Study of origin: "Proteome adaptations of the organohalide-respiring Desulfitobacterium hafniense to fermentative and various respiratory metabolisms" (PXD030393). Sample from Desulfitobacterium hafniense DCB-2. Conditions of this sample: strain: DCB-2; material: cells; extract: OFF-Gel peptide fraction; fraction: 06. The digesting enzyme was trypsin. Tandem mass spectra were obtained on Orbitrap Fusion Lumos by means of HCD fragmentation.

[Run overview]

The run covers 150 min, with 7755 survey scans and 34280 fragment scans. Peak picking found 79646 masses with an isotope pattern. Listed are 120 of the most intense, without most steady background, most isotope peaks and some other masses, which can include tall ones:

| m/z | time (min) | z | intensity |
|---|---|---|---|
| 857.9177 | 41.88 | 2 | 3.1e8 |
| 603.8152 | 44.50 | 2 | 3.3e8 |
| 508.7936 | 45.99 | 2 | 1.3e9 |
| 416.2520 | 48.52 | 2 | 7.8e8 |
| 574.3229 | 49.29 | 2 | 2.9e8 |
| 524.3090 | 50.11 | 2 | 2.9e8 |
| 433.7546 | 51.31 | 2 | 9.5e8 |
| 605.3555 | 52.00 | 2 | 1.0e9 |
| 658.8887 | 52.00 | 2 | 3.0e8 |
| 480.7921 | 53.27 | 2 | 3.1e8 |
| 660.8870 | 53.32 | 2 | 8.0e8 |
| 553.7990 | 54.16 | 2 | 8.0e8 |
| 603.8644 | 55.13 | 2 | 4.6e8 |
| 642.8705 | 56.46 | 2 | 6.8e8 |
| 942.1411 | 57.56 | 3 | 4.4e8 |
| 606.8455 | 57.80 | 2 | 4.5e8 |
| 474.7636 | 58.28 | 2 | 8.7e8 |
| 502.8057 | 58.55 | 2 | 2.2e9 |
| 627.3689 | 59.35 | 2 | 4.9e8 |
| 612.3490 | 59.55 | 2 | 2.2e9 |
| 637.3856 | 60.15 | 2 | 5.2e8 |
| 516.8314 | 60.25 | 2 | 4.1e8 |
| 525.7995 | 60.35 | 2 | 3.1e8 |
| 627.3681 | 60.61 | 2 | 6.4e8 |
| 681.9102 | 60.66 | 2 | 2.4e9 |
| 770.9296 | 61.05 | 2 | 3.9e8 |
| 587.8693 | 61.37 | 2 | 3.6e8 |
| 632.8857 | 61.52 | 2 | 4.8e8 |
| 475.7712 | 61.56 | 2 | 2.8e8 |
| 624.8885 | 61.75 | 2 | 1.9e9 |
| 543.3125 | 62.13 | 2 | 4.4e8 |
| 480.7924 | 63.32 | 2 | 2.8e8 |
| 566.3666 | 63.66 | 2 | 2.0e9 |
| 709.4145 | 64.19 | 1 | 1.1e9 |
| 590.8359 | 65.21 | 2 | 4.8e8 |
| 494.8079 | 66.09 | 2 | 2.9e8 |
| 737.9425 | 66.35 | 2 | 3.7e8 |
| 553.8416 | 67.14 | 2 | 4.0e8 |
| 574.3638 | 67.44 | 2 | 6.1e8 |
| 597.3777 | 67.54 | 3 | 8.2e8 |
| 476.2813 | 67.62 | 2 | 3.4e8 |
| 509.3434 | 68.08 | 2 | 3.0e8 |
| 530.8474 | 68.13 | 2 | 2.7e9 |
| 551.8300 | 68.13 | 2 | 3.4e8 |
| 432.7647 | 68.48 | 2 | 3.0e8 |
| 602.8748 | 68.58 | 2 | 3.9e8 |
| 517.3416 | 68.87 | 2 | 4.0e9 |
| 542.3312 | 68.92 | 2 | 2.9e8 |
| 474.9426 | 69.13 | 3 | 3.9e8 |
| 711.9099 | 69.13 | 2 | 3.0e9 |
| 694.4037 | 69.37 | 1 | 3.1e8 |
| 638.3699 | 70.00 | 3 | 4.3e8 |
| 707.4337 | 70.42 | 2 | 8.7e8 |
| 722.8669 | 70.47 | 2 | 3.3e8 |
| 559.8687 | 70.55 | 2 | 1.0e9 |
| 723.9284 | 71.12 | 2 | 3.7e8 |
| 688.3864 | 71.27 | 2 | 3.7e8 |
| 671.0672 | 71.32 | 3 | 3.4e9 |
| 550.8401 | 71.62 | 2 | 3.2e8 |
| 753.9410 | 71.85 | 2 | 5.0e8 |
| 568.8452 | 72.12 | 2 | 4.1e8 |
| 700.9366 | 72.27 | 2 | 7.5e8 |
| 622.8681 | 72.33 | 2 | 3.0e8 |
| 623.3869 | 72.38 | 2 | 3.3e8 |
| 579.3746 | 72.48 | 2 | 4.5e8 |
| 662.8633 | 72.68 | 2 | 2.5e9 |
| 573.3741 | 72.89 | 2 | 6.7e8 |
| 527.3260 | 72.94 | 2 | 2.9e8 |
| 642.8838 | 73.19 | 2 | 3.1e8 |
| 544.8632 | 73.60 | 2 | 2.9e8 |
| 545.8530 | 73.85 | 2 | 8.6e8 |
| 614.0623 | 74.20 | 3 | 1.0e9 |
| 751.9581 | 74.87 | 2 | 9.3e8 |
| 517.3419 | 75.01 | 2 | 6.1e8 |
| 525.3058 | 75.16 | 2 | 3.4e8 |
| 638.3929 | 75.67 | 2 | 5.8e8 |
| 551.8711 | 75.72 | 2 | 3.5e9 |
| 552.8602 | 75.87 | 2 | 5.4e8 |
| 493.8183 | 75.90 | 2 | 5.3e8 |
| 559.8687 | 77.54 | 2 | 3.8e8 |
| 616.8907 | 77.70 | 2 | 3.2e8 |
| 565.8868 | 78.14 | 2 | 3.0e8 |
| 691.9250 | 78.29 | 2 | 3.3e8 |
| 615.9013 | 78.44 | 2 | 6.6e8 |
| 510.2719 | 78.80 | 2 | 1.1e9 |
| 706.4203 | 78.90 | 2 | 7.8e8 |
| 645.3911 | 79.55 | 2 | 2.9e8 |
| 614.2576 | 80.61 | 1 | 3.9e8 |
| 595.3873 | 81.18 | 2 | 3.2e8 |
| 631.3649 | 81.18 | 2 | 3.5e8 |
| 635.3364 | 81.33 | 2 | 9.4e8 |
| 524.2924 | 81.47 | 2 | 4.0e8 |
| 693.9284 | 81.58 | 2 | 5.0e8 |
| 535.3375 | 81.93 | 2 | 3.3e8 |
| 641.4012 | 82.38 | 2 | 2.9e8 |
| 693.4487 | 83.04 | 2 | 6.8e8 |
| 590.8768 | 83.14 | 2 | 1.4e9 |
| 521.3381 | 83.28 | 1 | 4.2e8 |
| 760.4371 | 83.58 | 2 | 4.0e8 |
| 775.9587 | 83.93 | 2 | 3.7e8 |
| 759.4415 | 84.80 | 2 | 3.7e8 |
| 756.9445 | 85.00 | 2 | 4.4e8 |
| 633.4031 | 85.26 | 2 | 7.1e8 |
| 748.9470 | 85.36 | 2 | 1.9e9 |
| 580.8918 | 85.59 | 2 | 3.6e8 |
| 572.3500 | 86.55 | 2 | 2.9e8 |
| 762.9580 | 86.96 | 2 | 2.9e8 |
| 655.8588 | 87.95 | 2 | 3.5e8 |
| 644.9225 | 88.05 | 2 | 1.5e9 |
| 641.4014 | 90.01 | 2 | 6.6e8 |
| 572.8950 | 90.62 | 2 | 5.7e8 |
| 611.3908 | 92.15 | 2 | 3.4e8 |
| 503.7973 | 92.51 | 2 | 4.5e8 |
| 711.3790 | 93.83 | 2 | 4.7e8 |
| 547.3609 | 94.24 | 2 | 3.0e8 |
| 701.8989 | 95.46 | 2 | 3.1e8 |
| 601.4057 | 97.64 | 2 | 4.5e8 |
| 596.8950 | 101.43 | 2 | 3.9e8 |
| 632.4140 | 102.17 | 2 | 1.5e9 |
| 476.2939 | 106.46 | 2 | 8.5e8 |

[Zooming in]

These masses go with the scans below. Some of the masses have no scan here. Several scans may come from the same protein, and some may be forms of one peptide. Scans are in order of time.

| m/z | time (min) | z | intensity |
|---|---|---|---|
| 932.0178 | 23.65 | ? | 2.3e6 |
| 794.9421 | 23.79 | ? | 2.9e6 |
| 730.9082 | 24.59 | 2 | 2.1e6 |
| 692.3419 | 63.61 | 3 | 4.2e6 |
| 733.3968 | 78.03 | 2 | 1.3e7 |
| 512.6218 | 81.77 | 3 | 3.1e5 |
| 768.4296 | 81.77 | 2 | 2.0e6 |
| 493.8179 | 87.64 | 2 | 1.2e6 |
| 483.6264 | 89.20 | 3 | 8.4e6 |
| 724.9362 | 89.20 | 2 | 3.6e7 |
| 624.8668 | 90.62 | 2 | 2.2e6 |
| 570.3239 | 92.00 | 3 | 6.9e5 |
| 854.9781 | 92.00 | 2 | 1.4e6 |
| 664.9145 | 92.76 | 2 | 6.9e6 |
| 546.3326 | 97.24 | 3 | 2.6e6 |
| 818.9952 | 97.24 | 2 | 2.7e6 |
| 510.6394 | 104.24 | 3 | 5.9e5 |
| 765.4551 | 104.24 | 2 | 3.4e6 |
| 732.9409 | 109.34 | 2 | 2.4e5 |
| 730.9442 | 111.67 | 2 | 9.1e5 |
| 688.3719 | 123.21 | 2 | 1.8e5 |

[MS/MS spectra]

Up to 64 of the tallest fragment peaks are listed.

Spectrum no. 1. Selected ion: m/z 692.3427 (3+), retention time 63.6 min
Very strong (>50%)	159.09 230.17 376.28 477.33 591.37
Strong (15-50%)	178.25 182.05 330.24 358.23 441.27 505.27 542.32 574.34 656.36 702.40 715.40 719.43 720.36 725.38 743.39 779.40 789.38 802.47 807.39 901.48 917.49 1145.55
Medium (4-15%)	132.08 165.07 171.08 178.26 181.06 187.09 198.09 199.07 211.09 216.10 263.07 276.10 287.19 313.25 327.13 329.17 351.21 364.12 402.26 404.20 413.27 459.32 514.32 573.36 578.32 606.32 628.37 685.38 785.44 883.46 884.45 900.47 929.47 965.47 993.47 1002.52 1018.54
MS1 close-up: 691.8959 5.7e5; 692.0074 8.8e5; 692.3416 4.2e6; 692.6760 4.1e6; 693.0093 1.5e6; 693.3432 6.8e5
Explained peaks:
* 159.09 = immonium W
* 198.09 = internal-TN-H2O
* 216.10 = internal-TN
* 230.17 = whole tag
* 263.07 = internal-DM(ox)
* 276.10 = internal-M(ox)Q
* 287.19 = b1
* 330.24 = a2
* 351.21 = y4-H2O^2
* 358.23 = b2
* 364.12 = internal-TDM(ox)
* 376.28 = y1
* 441.27 = b3-CH4SO
* 459.32 = y2-H2O
* 477.33 = y2
* 505.27 = b3
* 542.32 = b4-CH4SO
* 573.36 = y3-H2O
* 574.34 = y3-NH3
* 578.32 = a4
* 591.37 = y3
* 606.32 = b4
* 656.36 = b5-CH4SO
* 702.40 = y4-NH3
* 719.43 = y4
* 720.36 = b5
* 743.39 = b6-CH4SO
* 779.40 = a6
* 789.38 = b6-H2O
* 802.47 = y5-CH4SO
* 807.39 = b6
* 917.49 = y6-CH4SO
* 929.47 = b7-CH4SO
* 965.47 = a7
* 993.47 = b7
* 1018.54 = y7-CH4SO
* 1145.55 = b9-CH4SO
Best match: (tmt)-GAM(ox)TNSWTDM(ox)QNTK(tmt)
Chance of being right: 99%
Runners-up: n/a
Source protein: Formate dehydrogenase, alpha subunit (Dhaf_4271, B8FUK6)

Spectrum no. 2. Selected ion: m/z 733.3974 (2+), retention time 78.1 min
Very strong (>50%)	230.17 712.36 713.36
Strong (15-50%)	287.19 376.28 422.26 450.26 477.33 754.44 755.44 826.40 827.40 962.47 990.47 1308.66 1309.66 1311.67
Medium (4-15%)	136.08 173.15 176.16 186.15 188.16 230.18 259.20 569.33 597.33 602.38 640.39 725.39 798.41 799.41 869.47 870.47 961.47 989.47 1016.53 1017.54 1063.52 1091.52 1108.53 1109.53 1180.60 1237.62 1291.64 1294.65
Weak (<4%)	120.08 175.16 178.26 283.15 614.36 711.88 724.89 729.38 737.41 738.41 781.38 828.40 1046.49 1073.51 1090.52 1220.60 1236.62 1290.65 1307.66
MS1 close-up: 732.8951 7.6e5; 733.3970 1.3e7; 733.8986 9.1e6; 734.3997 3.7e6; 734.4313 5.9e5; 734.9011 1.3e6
Explained peaks:
* 120.08 = immonium F
* 136.08 = immonium Y
* 230.17 = whole tag
* 259.20 = a1
* 287.19 = b1
* 376.28 = y1
* 422.26 = a2
* 450.26 = b2
* 477.33 = y2
* 569.33 = a3
* 597.33 = b3
* 640.39 = y3
* 712.36 = b4
* 737.41 = y4-NH3
* 754.44 = y4
* 798.41 = a5
* 826.40 = b5
* 869.47 = y5
* 961.47 = a6
* 989.47 = b6
* 1016.53 = y6
* 1090.52 = b7
Best match: (tmt)-GYFDNYTK(tmt)
Chance of being right: 99%
Runners-up: n/a
Source protein: Coenzyme F420:L-glutamate ligase-like domain-containing protein (Dhaf_4913, B8G0H1)

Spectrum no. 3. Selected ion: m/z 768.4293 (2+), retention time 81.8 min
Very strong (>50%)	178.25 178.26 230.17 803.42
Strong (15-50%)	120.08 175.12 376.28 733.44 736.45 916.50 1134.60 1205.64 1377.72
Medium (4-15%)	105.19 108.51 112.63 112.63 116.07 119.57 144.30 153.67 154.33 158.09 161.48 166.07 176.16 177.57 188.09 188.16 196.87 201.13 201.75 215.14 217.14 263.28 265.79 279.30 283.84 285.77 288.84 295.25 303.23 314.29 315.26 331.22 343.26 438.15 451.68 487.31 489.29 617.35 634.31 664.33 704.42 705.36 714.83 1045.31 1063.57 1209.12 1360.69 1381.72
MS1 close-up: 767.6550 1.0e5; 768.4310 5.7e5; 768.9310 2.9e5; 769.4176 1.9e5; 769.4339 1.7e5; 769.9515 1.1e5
Explained peaks:
* 120.08 = immonium F
* 158.09 = y1-NH3
* 175.12 = y1
* 230.17 = whole tag
* 303.23 = a1
* 331.22 = b1
* 489.29 = b3
* 617.35 = b4
* 733.44 = y6
* 803.42 = b6
* 916.50 = b7
* 1063.57 = b8
* 1134.60 = b9
* 1205.64 = y11
Best match: (tmt)-TASQADIFAQVR
Chance of being right: 99%
Runners-up: n/a
Source protein: Formate dehydrogenase, alpha subunit (Dhaf_4271, B8FUK6)

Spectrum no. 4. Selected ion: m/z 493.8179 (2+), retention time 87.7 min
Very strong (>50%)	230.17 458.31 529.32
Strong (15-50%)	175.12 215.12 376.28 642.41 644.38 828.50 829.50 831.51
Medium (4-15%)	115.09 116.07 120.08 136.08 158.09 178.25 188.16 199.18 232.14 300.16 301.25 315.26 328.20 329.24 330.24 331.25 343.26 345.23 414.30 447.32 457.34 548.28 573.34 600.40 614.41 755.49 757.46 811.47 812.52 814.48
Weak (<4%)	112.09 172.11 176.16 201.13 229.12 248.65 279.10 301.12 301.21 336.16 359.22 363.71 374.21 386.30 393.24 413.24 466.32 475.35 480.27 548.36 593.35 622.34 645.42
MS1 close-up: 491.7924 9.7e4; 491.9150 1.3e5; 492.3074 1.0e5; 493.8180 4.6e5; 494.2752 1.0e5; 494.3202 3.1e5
Explained peaks:
* 112.09 = immonium R-NH3
* 158.09 = y1-NH3
* 175.12 = y1
* 201.13 = internal-DI-CO
* 215.12 = y2-NH3
* 229.12 = internal-DI
* 230.17 = whole tag
* 232.14 = y2
* 300.16 = internal-ADI
* 315.26 = a1
* 328.20 = y3-NH3
* 343.26 = b1
* 345.23 = y3
* 386.30 = a2
* 413.24 = internal-ADII
* 414.30 = b2
* 458.31 = y4
* 529.32 = b3
* 573.34 = y5
* 614.41 = a4
* 642.41 = b4
* 644.38 = y6
* 755.49 = b5
* 812.52 = b6
Best match: (tmt)-LADIIGR
Chance of being right: 99%
Runners-up: n/a
Source protein: Major facilitator superfamily MFS_1 (Dhaf_3169, B8G1D9)

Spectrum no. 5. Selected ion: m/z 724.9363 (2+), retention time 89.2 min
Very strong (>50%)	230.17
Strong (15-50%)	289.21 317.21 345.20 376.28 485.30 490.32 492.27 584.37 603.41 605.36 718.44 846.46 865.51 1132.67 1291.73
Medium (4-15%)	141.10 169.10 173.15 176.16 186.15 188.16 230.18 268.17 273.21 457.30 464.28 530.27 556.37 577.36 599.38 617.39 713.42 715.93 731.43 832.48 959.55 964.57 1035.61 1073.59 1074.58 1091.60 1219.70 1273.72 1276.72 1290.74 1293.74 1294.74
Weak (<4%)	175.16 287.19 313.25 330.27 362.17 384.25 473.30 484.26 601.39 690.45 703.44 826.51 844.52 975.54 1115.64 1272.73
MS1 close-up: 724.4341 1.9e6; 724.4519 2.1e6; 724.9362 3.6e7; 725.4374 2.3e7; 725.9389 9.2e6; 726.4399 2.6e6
Explained peaks:
* 141.10 = internal-PA-CO
* 169.10 = internal-PA
* 230.17 = whole tag
* 268.17 = internal-PAV
* 289.21 = a1
* 317.21 = b1
* 362.17 = internal-VFD
* 376.28 = y1
* 457.30 = a3
* 473.30 = y2-NH3
* 485.30 = b3
* 490.32 = y2
* 530.27 = internal-PAVFD
* 556.37 = a4
* 584.37 = b4
* 603.41 = y3
* 703.44 = a5
* 713.42 = b5-H2O
* 715.93 = prec-H2O^2
* 718.44 = y4
* 731.43 = b5
* 846.46 = b6
* 865.51 = y5
* 959.55 = b7
* 964.57 = y6
* 1035.61 = y7
* 1073.59 = b8
* 1115.64 = y8-NH3
* 1132.67 = y8
Best match: (tmt)-SPAVFDLNK(tmt)
Chance of being right: 99%
Runners-up: n/a
Source protein: Glutamate--tRNA ligase (gltX, Q250Q8)

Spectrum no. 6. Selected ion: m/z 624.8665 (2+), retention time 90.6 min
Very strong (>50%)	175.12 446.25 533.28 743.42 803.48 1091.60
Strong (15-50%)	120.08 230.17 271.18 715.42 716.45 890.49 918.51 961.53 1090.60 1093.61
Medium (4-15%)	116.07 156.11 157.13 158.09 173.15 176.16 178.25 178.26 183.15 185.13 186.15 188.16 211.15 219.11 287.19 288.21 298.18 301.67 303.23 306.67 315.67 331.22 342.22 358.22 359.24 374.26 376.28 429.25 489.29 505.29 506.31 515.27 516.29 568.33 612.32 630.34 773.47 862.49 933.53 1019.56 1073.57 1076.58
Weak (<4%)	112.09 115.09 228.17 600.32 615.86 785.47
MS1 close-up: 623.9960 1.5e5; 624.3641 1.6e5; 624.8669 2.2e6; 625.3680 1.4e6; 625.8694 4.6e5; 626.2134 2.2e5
Explained peaks:
* 112.09 = immonium R-NH3
* 120.08 = immonium F
* 157.13 = internal-AL-CO
* 158.09 = y1-NH3
* 175.12 = y1
* 183.15 = internal-PI-CO
* 185.13 = internal-AL
* 211.15 = internal-PI
* 219.11 = internal-FA
* 230.17 = whole tag
* 271.18 = y2-NH3
* 288.21 = y2
* 298.18 = internal-SPI
* 303.23 = a1
* 331.22 = b1
* 342.22 = y3-NH3
* 358.22 = internal-PIF
* 359.24 = y3
* 429.25 = internal-PIFA
* 446.25 = b2
* 489.29 = y4-NH3
* 505.29 = a3
* 506.31 = y4
* 515.27 = b3-H2O
* 533.28 = b3
* 612.32 = b4-H2O
* 615.86 = prec-H2O^2
* 630.34 = b4
* 715.42 = a5
* 716.45 = y6
* 743.42 = b5
* 785.47 = y7-H2O
* 803.48 = y7
* 862.49 = a6
* 890.49 = b6
* 918.51 = y8
* 933.53 = a7
* 961.53 = b7
Best match: (tmt)-TDSPIFALR
Chance of being right: 99%
Runners-up: n/a
Source protein: Major facilitator superfamily MFS_1 (Dhaf_3169, B8G1D9)

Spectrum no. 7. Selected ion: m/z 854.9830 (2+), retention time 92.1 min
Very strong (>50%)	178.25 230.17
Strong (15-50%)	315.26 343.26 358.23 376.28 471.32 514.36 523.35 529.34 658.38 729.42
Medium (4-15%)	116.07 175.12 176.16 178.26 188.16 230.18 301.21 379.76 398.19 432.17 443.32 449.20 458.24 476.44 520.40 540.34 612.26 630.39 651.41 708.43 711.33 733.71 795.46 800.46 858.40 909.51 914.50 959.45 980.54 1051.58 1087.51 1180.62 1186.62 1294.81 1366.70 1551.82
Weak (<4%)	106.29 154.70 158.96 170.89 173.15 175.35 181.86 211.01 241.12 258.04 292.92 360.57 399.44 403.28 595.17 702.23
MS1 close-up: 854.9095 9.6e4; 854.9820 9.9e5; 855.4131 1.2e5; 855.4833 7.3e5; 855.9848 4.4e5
Explained peaks:
* 230.17 = whole tag
* 315.26 = a1
* 343.26 = b1
* 376.28 = y1
* 523.35 = y2
* 529.34 = b2
* 630.39 = a3
* 651.41 = y3
* 658.38 = b3
* 708.43 = y4
* 729.42 = b4
* 795.46 = y5
* 800.46 = b5
* 909.51 = y6
* 914.50 = b6
* 980.54 = y7
* 1051.58 = y8
* 1180.62 = y9
* 1186.62 = b9
* 1366.70 = y10
Best match: (tmt)-LWEAANSGQFK(tmt)
Chance of being right: 99%
Runners-up: n/a
Source protein: Formate dehydrogenase, alpha subunit (Dhaf_4271, B8FUK6)

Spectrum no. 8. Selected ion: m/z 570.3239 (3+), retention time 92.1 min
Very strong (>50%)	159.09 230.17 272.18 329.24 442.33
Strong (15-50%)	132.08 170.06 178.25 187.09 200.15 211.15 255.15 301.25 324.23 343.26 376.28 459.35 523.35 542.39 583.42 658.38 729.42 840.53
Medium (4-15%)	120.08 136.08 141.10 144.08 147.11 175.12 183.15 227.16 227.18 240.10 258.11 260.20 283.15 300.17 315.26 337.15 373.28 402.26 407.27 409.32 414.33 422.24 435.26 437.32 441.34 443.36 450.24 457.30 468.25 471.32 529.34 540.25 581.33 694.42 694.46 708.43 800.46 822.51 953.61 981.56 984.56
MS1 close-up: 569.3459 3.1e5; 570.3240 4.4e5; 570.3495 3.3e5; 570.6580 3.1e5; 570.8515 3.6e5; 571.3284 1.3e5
Same neutral mass as scan 7, in a different charge state and at about the same time. The peaks in common include that scan's b1, b2, b3, b4, b5, y1, y2 and y4.
Explained peaks:
* 120.08 = immonium F
* 159.09 = immonium W
* 230.17 = whole tag
* 315.26 = a1
* 343.26 = b1
* 376.28 = y1
* 523.35 = y2
* 529.34 = b2
* 658.38 = b3
* 708.43 = y4
* 729.42 = b4
* 800.46 = b5
Best match: (tmt)-LWEAANSGQFK(tmt)
Chance of being right: 99%
Runners-up: n/a
Source protein: Formate dehydrogenase, alpha subunit (Dhaf_4271, B8FUK6)

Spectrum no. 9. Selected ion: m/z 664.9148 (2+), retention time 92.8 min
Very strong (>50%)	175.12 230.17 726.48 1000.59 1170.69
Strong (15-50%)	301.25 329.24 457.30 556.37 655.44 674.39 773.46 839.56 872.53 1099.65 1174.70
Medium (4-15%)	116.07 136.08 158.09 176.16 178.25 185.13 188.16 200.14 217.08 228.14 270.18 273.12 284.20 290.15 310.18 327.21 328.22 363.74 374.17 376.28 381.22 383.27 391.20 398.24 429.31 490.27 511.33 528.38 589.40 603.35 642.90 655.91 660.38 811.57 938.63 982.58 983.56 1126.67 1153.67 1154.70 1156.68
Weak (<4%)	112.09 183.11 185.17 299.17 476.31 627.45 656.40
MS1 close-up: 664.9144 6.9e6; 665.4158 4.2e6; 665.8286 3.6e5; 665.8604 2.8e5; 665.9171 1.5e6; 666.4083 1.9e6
Explained peaks:
* 112.09 = immonium R-NH3
* 158.09 = y1-NH3
* 175.12 = y1
* 185.13 = internal-AL
* 200.14 = internal-QV-CO
* 217.08 = internal-TD
* 228.14 = internal-QV
* 230.17 = whole tag
* 270.18 = internal-VVA
* 273.12 = y2-NH3
* 284.20 = internal-VAL
* 290.15 = y2
* 301.25 = a1
* 327.21 = internal-QVV
* 329.24 = b1
* 374.17 = y3-NH3
* 383.27 = internal-VVAL
* 391.20 = y3
* 398.24 = internal-QVVA
* 429.31 = a2
* 457.30 = b2
* 490.27 = y4
* 528.38 = a3
* 556.37 = b3
* 603.35 = y5
* 627.45 = a4
* 655.44 = b4
* 655.91 = prec-H2O^2
* 656.40 = prec-NH3^2
* 674.39 = y6
* 726.48 = b5
* 773.46 = y7
* 811.57 = a6
* 839.56 = b6
* 872.53 = y8
* 938.63 = b7
* 982.58 = y9-H2O
* 983.56 = y9-NH3
* 1000.59 = y9
* 1154.70 = b9
Best match: (tmt)-VQVVALVTDR
Chance of being right: 99%
Runners-up: n/a
Source protein: Formate dehydrogenase, alpha subunit (Dhaf_4271, B8FUK6)

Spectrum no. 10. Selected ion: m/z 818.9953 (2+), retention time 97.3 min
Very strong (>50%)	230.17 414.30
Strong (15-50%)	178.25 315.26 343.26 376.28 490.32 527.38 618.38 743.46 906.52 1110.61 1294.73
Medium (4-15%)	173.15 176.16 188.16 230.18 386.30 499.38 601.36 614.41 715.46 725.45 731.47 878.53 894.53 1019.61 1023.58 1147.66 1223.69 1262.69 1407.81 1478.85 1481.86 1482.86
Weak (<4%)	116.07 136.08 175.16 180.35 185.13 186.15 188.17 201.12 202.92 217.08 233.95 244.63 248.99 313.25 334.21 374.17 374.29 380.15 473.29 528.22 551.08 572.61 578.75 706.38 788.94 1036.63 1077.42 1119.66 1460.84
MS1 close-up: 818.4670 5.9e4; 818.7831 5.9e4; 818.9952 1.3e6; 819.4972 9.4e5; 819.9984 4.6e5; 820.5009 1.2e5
Explained peaks:
* 136.08 = immonium Y
* 185.13 = internal-AI
* 201.12 = internal-IS
* 217.08 = internal-SE
* 230.17 = whole tag
* 315.26 = a1
* 343.26 = b1
* 376.28 = y1
* 380.15 = internal-SEY
* 386.30 = a2
* 414.30 = b2
* 473.29 = y2-NH3
* 490.32 = y2
* 499.38 = a3
* 527.38 = b3
* 601.36 = y3-NH3
* 614.41 = b4
* 618.38 = y3
* 715.46 = a5
* 725.45 = b5-H2O
* 731.47 = y4
* 743.46 = b5
* 878.53 = a6
* 894.53 = y5
* 906.52 = b6
* 1019.61 = b7
* 1023.58 = y6
* 1110.61 = y7
* 1119.66 = a8
* 1147.66 = b8
* 1223.69 = y8
* 1294.73 = y9
Best match: (tmt)-LAISEYIQNK(tmt)
Chance of being right: 99%
Runners-up: n/a
Source protein: Coenzyme F420:L-glutamate ligase-like domain-containing protein (Dhaf_4913, B8G0H1)

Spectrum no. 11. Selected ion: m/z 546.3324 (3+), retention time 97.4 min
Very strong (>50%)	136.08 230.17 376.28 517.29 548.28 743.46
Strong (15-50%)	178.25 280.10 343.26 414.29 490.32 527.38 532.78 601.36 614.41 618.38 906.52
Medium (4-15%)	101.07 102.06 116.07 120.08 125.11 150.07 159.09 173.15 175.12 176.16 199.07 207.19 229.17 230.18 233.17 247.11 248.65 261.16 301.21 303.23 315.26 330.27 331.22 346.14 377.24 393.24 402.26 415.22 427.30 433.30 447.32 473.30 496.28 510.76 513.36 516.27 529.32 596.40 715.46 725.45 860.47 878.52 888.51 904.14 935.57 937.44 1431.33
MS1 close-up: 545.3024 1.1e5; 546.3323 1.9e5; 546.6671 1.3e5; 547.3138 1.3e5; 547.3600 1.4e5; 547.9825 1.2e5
Same neutral mass as scan 10, in a different charge state and at about the same time. Shared peaks include scan 10's b2, b3, b4, b5, b6, y1, y2 and y3.
Explained peaks:
* 101.07 = immonium Q
* 102.06 = immonium E
* 136.08 = immonium Y
* 230.17 = whole tag
* 315.26 = a1
* 343.26 = b1
* 376.28 = y1
* 414.29 = b2
* 473.30 = y2-NH3
* 490.32 = y2
* 527.38 = b3
* 596.40 = b4-H2O
* 601.36 = y3-NH3
* 614.41 = b4
* 618.38 = y3
* 715.46 = a5
* 725.45 = b5-H2O
* 743.46 = b5
* 878.52 = a6
* 888.51 = b6-H2O
* 906.52 = b6
Best match: (tmt)-LAISEYIQNK(tmt)
Chance of being right: 99%
Runners-up: n/a
Source protein: Coenzyme F420:L-glutamate ligase-like domain-containing protein (Dhaf_4913, B8G0H1)

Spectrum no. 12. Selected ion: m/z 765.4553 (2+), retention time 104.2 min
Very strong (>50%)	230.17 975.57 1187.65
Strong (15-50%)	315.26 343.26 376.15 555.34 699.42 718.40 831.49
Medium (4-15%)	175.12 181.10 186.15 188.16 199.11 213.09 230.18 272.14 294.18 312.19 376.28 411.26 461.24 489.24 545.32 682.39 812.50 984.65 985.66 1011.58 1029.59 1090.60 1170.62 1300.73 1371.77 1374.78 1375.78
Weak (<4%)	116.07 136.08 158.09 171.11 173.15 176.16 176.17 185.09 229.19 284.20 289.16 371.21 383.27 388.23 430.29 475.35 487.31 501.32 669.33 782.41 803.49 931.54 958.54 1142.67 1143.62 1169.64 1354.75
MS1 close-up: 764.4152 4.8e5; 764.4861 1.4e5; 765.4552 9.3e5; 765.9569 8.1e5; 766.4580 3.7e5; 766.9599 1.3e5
Explained peaks:
* 136.08 = immonium Y
* 158.09 = y1-NH3
* 171.11 = internal-PT-CO
* 175.12 = y1
* 181.10 = internal-PT-H2O
* 185.09 = internal-PD-CO
* 199.11 = internal-PT
* 213.09 = internal-PD
* 230.17 = whole tag
* 272.14 = y2-NH3
* 289.16 = y2
* 294.18 = internal-LPT-H2O
* 312.19 = internal-LPT
* 315.26 = a1
* 343.26 = b1
* 371.21 = y3-NH3
* 376.15 = internal-PDY
* 388.23 = y3
* 411.26 = internal-PTIV
* 489.24 = internal-PDYL
* 501.32 = y4
* 555.34 = b3
* 682.39 = y6-NH3
* 699.42 = y6
* 718.40 = b4
* 803.49 = a5
* 812.50 = y7
* 831.49 = b5
* 958.54 = y8-NH3
* 975.57 = y8
* 1011.58 = b7-H2O
* 1029.59 = b7
* 1090.60 = y9
* 1142.67 = b8
* 1169.64 = y10-H2O
* 1170.62 = y10-NH3
* 1187.65 = y10
Best match: (tmt)-LPDYLPTIVNR
Chance of being right: 99%
Runners-up: n/a
Source protein: Uncharacterized protein (Dhaf_1524, B8FP51)

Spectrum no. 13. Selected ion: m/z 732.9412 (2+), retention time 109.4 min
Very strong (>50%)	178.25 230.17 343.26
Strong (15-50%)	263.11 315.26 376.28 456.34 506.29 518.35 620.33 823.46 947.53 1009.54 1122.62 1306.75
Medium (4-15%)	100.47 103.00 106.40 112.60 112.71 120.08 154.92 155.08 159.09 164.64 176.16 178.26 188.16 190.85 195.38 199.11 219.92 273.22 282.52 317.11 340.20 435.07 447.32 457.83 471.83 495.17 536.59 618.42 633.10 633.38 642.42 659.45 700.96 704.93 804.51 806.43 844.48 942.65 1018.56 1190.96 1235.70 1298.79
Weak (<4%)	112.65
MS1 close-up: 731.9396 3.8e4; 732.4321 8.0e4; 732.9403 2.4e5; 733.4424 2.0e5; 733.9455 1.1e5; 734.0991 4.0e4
Explained peaks:
* 159.09 = immonium W
* 230.17 = whole tag
* 315.26 = a1
* 343.26 = b1
* 376.28 = y1
* 447.32 = y2
* 456.34 = b2
* 518.35 = y3
* 633.38 = y4
* 642.42 = b3
* 806.43 = y5-NH3
* 823.46 = y5
* 947.53 = b5
* 1009.54 = y6
* 1018.56 = b6
* 1122.62 = y7
Best match: (tmt)-LIWW(kyn)DAAK(tmt)
Chance of being right: 90%
Runners-up: n/a
Source protein: Formate dehydrogenase, alpha subunit (Dhaf_4271, B8FUK6)

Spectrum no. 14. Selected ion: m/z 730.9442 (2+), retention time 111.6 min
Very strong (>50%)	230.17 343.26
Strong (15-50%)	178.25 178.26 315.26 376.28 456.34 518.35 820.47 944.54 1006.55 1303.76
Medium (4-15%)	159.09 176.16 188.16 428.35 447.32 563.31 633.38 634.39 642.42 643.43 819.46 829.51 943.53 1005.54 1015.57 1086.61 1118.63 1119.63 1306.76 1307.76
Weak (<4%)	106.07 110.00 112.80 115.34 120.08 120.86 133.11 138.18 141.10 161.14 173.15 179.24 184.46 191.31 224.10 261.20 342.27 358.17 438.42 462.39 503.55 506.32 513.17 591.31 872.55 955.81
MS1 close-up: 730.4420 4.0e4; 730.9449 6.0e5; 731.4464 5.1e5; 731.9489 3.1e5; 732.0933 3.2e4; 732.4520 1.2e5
Against scan 13, the neutral mass is about 3.99 Da lighter. Recurring here: that scan's b1, b2, b3, y1, y2, y3 and y4. Shifted by that mass: that scan's b5 to 943.53, y5 to 819.46, y6 to 1005.54, y7 to 1118.63.
Explained peaks:
* 159.09 = immonium W
* 230.17 = whole tag
* 315.26 = a1
* 343.26 = b1
* 376.28 = y1
* 428.35 = a2
* 447.32 = y2
* 456.34 = b2
* 518.35 = y3
* 633.38 = y4
* 642.42 = b3
* 819.46 = y5
* 943.53 = b5
* 1005.54 = y6
* 1118.63 = y7
Best match: (tmt)-LIWWDAAK(tmt)
Chance of being right: 99%
Runners-up: n/a
Source protein: Formate dehydrogenase, alpha subunit (Dhaf_4271, B8FUK6)

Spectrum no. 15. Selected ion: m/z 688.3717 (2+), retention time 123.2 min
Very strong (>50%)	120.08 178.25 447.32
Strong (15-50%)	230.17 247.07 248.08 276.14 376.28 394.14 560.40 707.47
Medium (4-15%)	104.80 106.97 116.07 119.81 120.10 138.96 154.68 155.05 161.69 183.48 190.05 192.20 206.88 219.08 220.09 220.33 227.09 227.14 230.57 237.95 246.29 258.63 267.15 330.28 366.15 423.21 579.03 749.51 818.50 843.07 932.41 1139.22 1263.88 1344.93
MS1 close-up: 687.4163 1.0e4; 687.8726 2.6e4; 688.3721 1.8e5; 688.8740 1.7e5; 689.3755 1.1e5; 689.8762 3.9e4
Explained peaks: none made
Best match: no reliable match

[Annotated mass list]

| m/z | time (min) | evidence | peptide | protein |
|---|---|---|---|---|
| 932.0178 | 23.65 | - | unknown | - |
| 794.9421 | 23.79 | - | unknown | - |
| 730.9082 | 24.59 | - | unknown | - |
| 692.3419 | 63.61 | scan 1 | (tmt)-GAM(ox)TNSWTDM(ox)QNTK(tmt) | Formate dehydrogenase, alpha subunit (B8FUK6) |
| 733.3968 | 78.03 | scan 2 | (tmt)-GYFDNYTK(tmt) | Coenzyme F420:L-glutamate ligase-like domain-containing protein (B8G0H1) |
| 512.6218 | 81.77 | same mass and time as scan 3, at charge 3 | (tmt)-TASQADIFAQVR | Formate dehydrogenase, alpha subunit (B8FUK6) |
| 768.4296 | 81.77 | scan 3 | (tmt)-TASQADIFAQVR | Formate dehydrogenase, alpha subunit (B8FUK6) |
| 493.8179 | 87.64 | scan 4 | (tmt)-LADIIGR | Major facilitator superfamily MFS_1 (B8G1D9) |
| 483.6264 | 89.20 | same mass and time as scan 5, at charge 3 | (tmt)-SPAVFDLNK(tmt) | gltX |
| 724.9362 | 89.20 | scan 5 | (tmt)-SPAVFDLNK(tmt) | gltX |
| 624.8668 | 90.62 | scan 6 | (tmt)-TDSPIFALR | Major facilitator superfamily MFS_1 (B8G1D9) |
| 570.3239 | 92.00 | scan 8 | (tmt)-LWEAANSGQFK(tmt) | Formate dehydrogenase, alpha subunit (B8FUK6) |
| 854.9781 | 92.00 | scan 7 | (tmt)-LWEAANSGQFK(tmt) | Formate dehydrogenase, alpha subunit (B8FUK6) |
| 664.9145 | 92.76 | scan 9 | (tmt)-VQVVALVTDR | Formate dehydrogenase, alpha subunit (B8FUK6) |
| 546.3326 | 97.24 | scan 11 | (tmt)-LAISEYIQNK(tmt) | Coenzyme F420:L-glutamate ligase-like domain-containing protein (B8G0H1) |
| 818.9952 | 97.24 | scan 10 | (tmt)-LAISEYIQNK(tmt) | Coenzyme F420:L-glutamate ligase-like domain-containing protein (B8G0H1) |
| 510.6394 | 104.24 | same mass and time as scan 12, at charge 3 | (tmt)-LPDYLPTIVNR | Uncharacterized protein (B8FP51) |
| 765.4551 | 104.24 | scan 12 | (tmt)-LPDYLPTIVNR | Uncharacterized protein (B8FP51) |
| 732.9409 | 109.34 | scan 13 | (tmt)-LIWW(kyn)DAAK(tmt) | Formate dehydrogenase, alpha subunit (B8FUK6) |
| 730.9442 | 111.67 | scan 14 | (tmt)-LIWWDAAK(tmt) | Formate dehydrogenase, alpha subunit (B8FUK6) |
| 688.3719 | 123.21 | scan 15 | unknown | - |

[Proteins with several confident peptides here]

- Scans 1, 3, 7, 8, 9, 13 and 14: 5 peptides of Formate dehydrogenase, alpha subunit (Dhaf_4271, B8FUK6). These scans cover residues 206-219, 259-270, 520-530, 767-774 and 949-958 of its 1016 residues.
- Scans 2, 10 and 11: 2 peptides of Coenzyme F420:L-glutamate ligase-like domain-containing protein (Dhaf_4913, B8G0H1). These scans cover residues 336-345 and 389-396 of its 396 residues.
- Scans 4 and 6: 2 peptides of Major facilitator superfamily MFS_1 (Dhaf_3169, B8G1D9). These scans cover residues 68-74 and 246-254 of its 462 residues.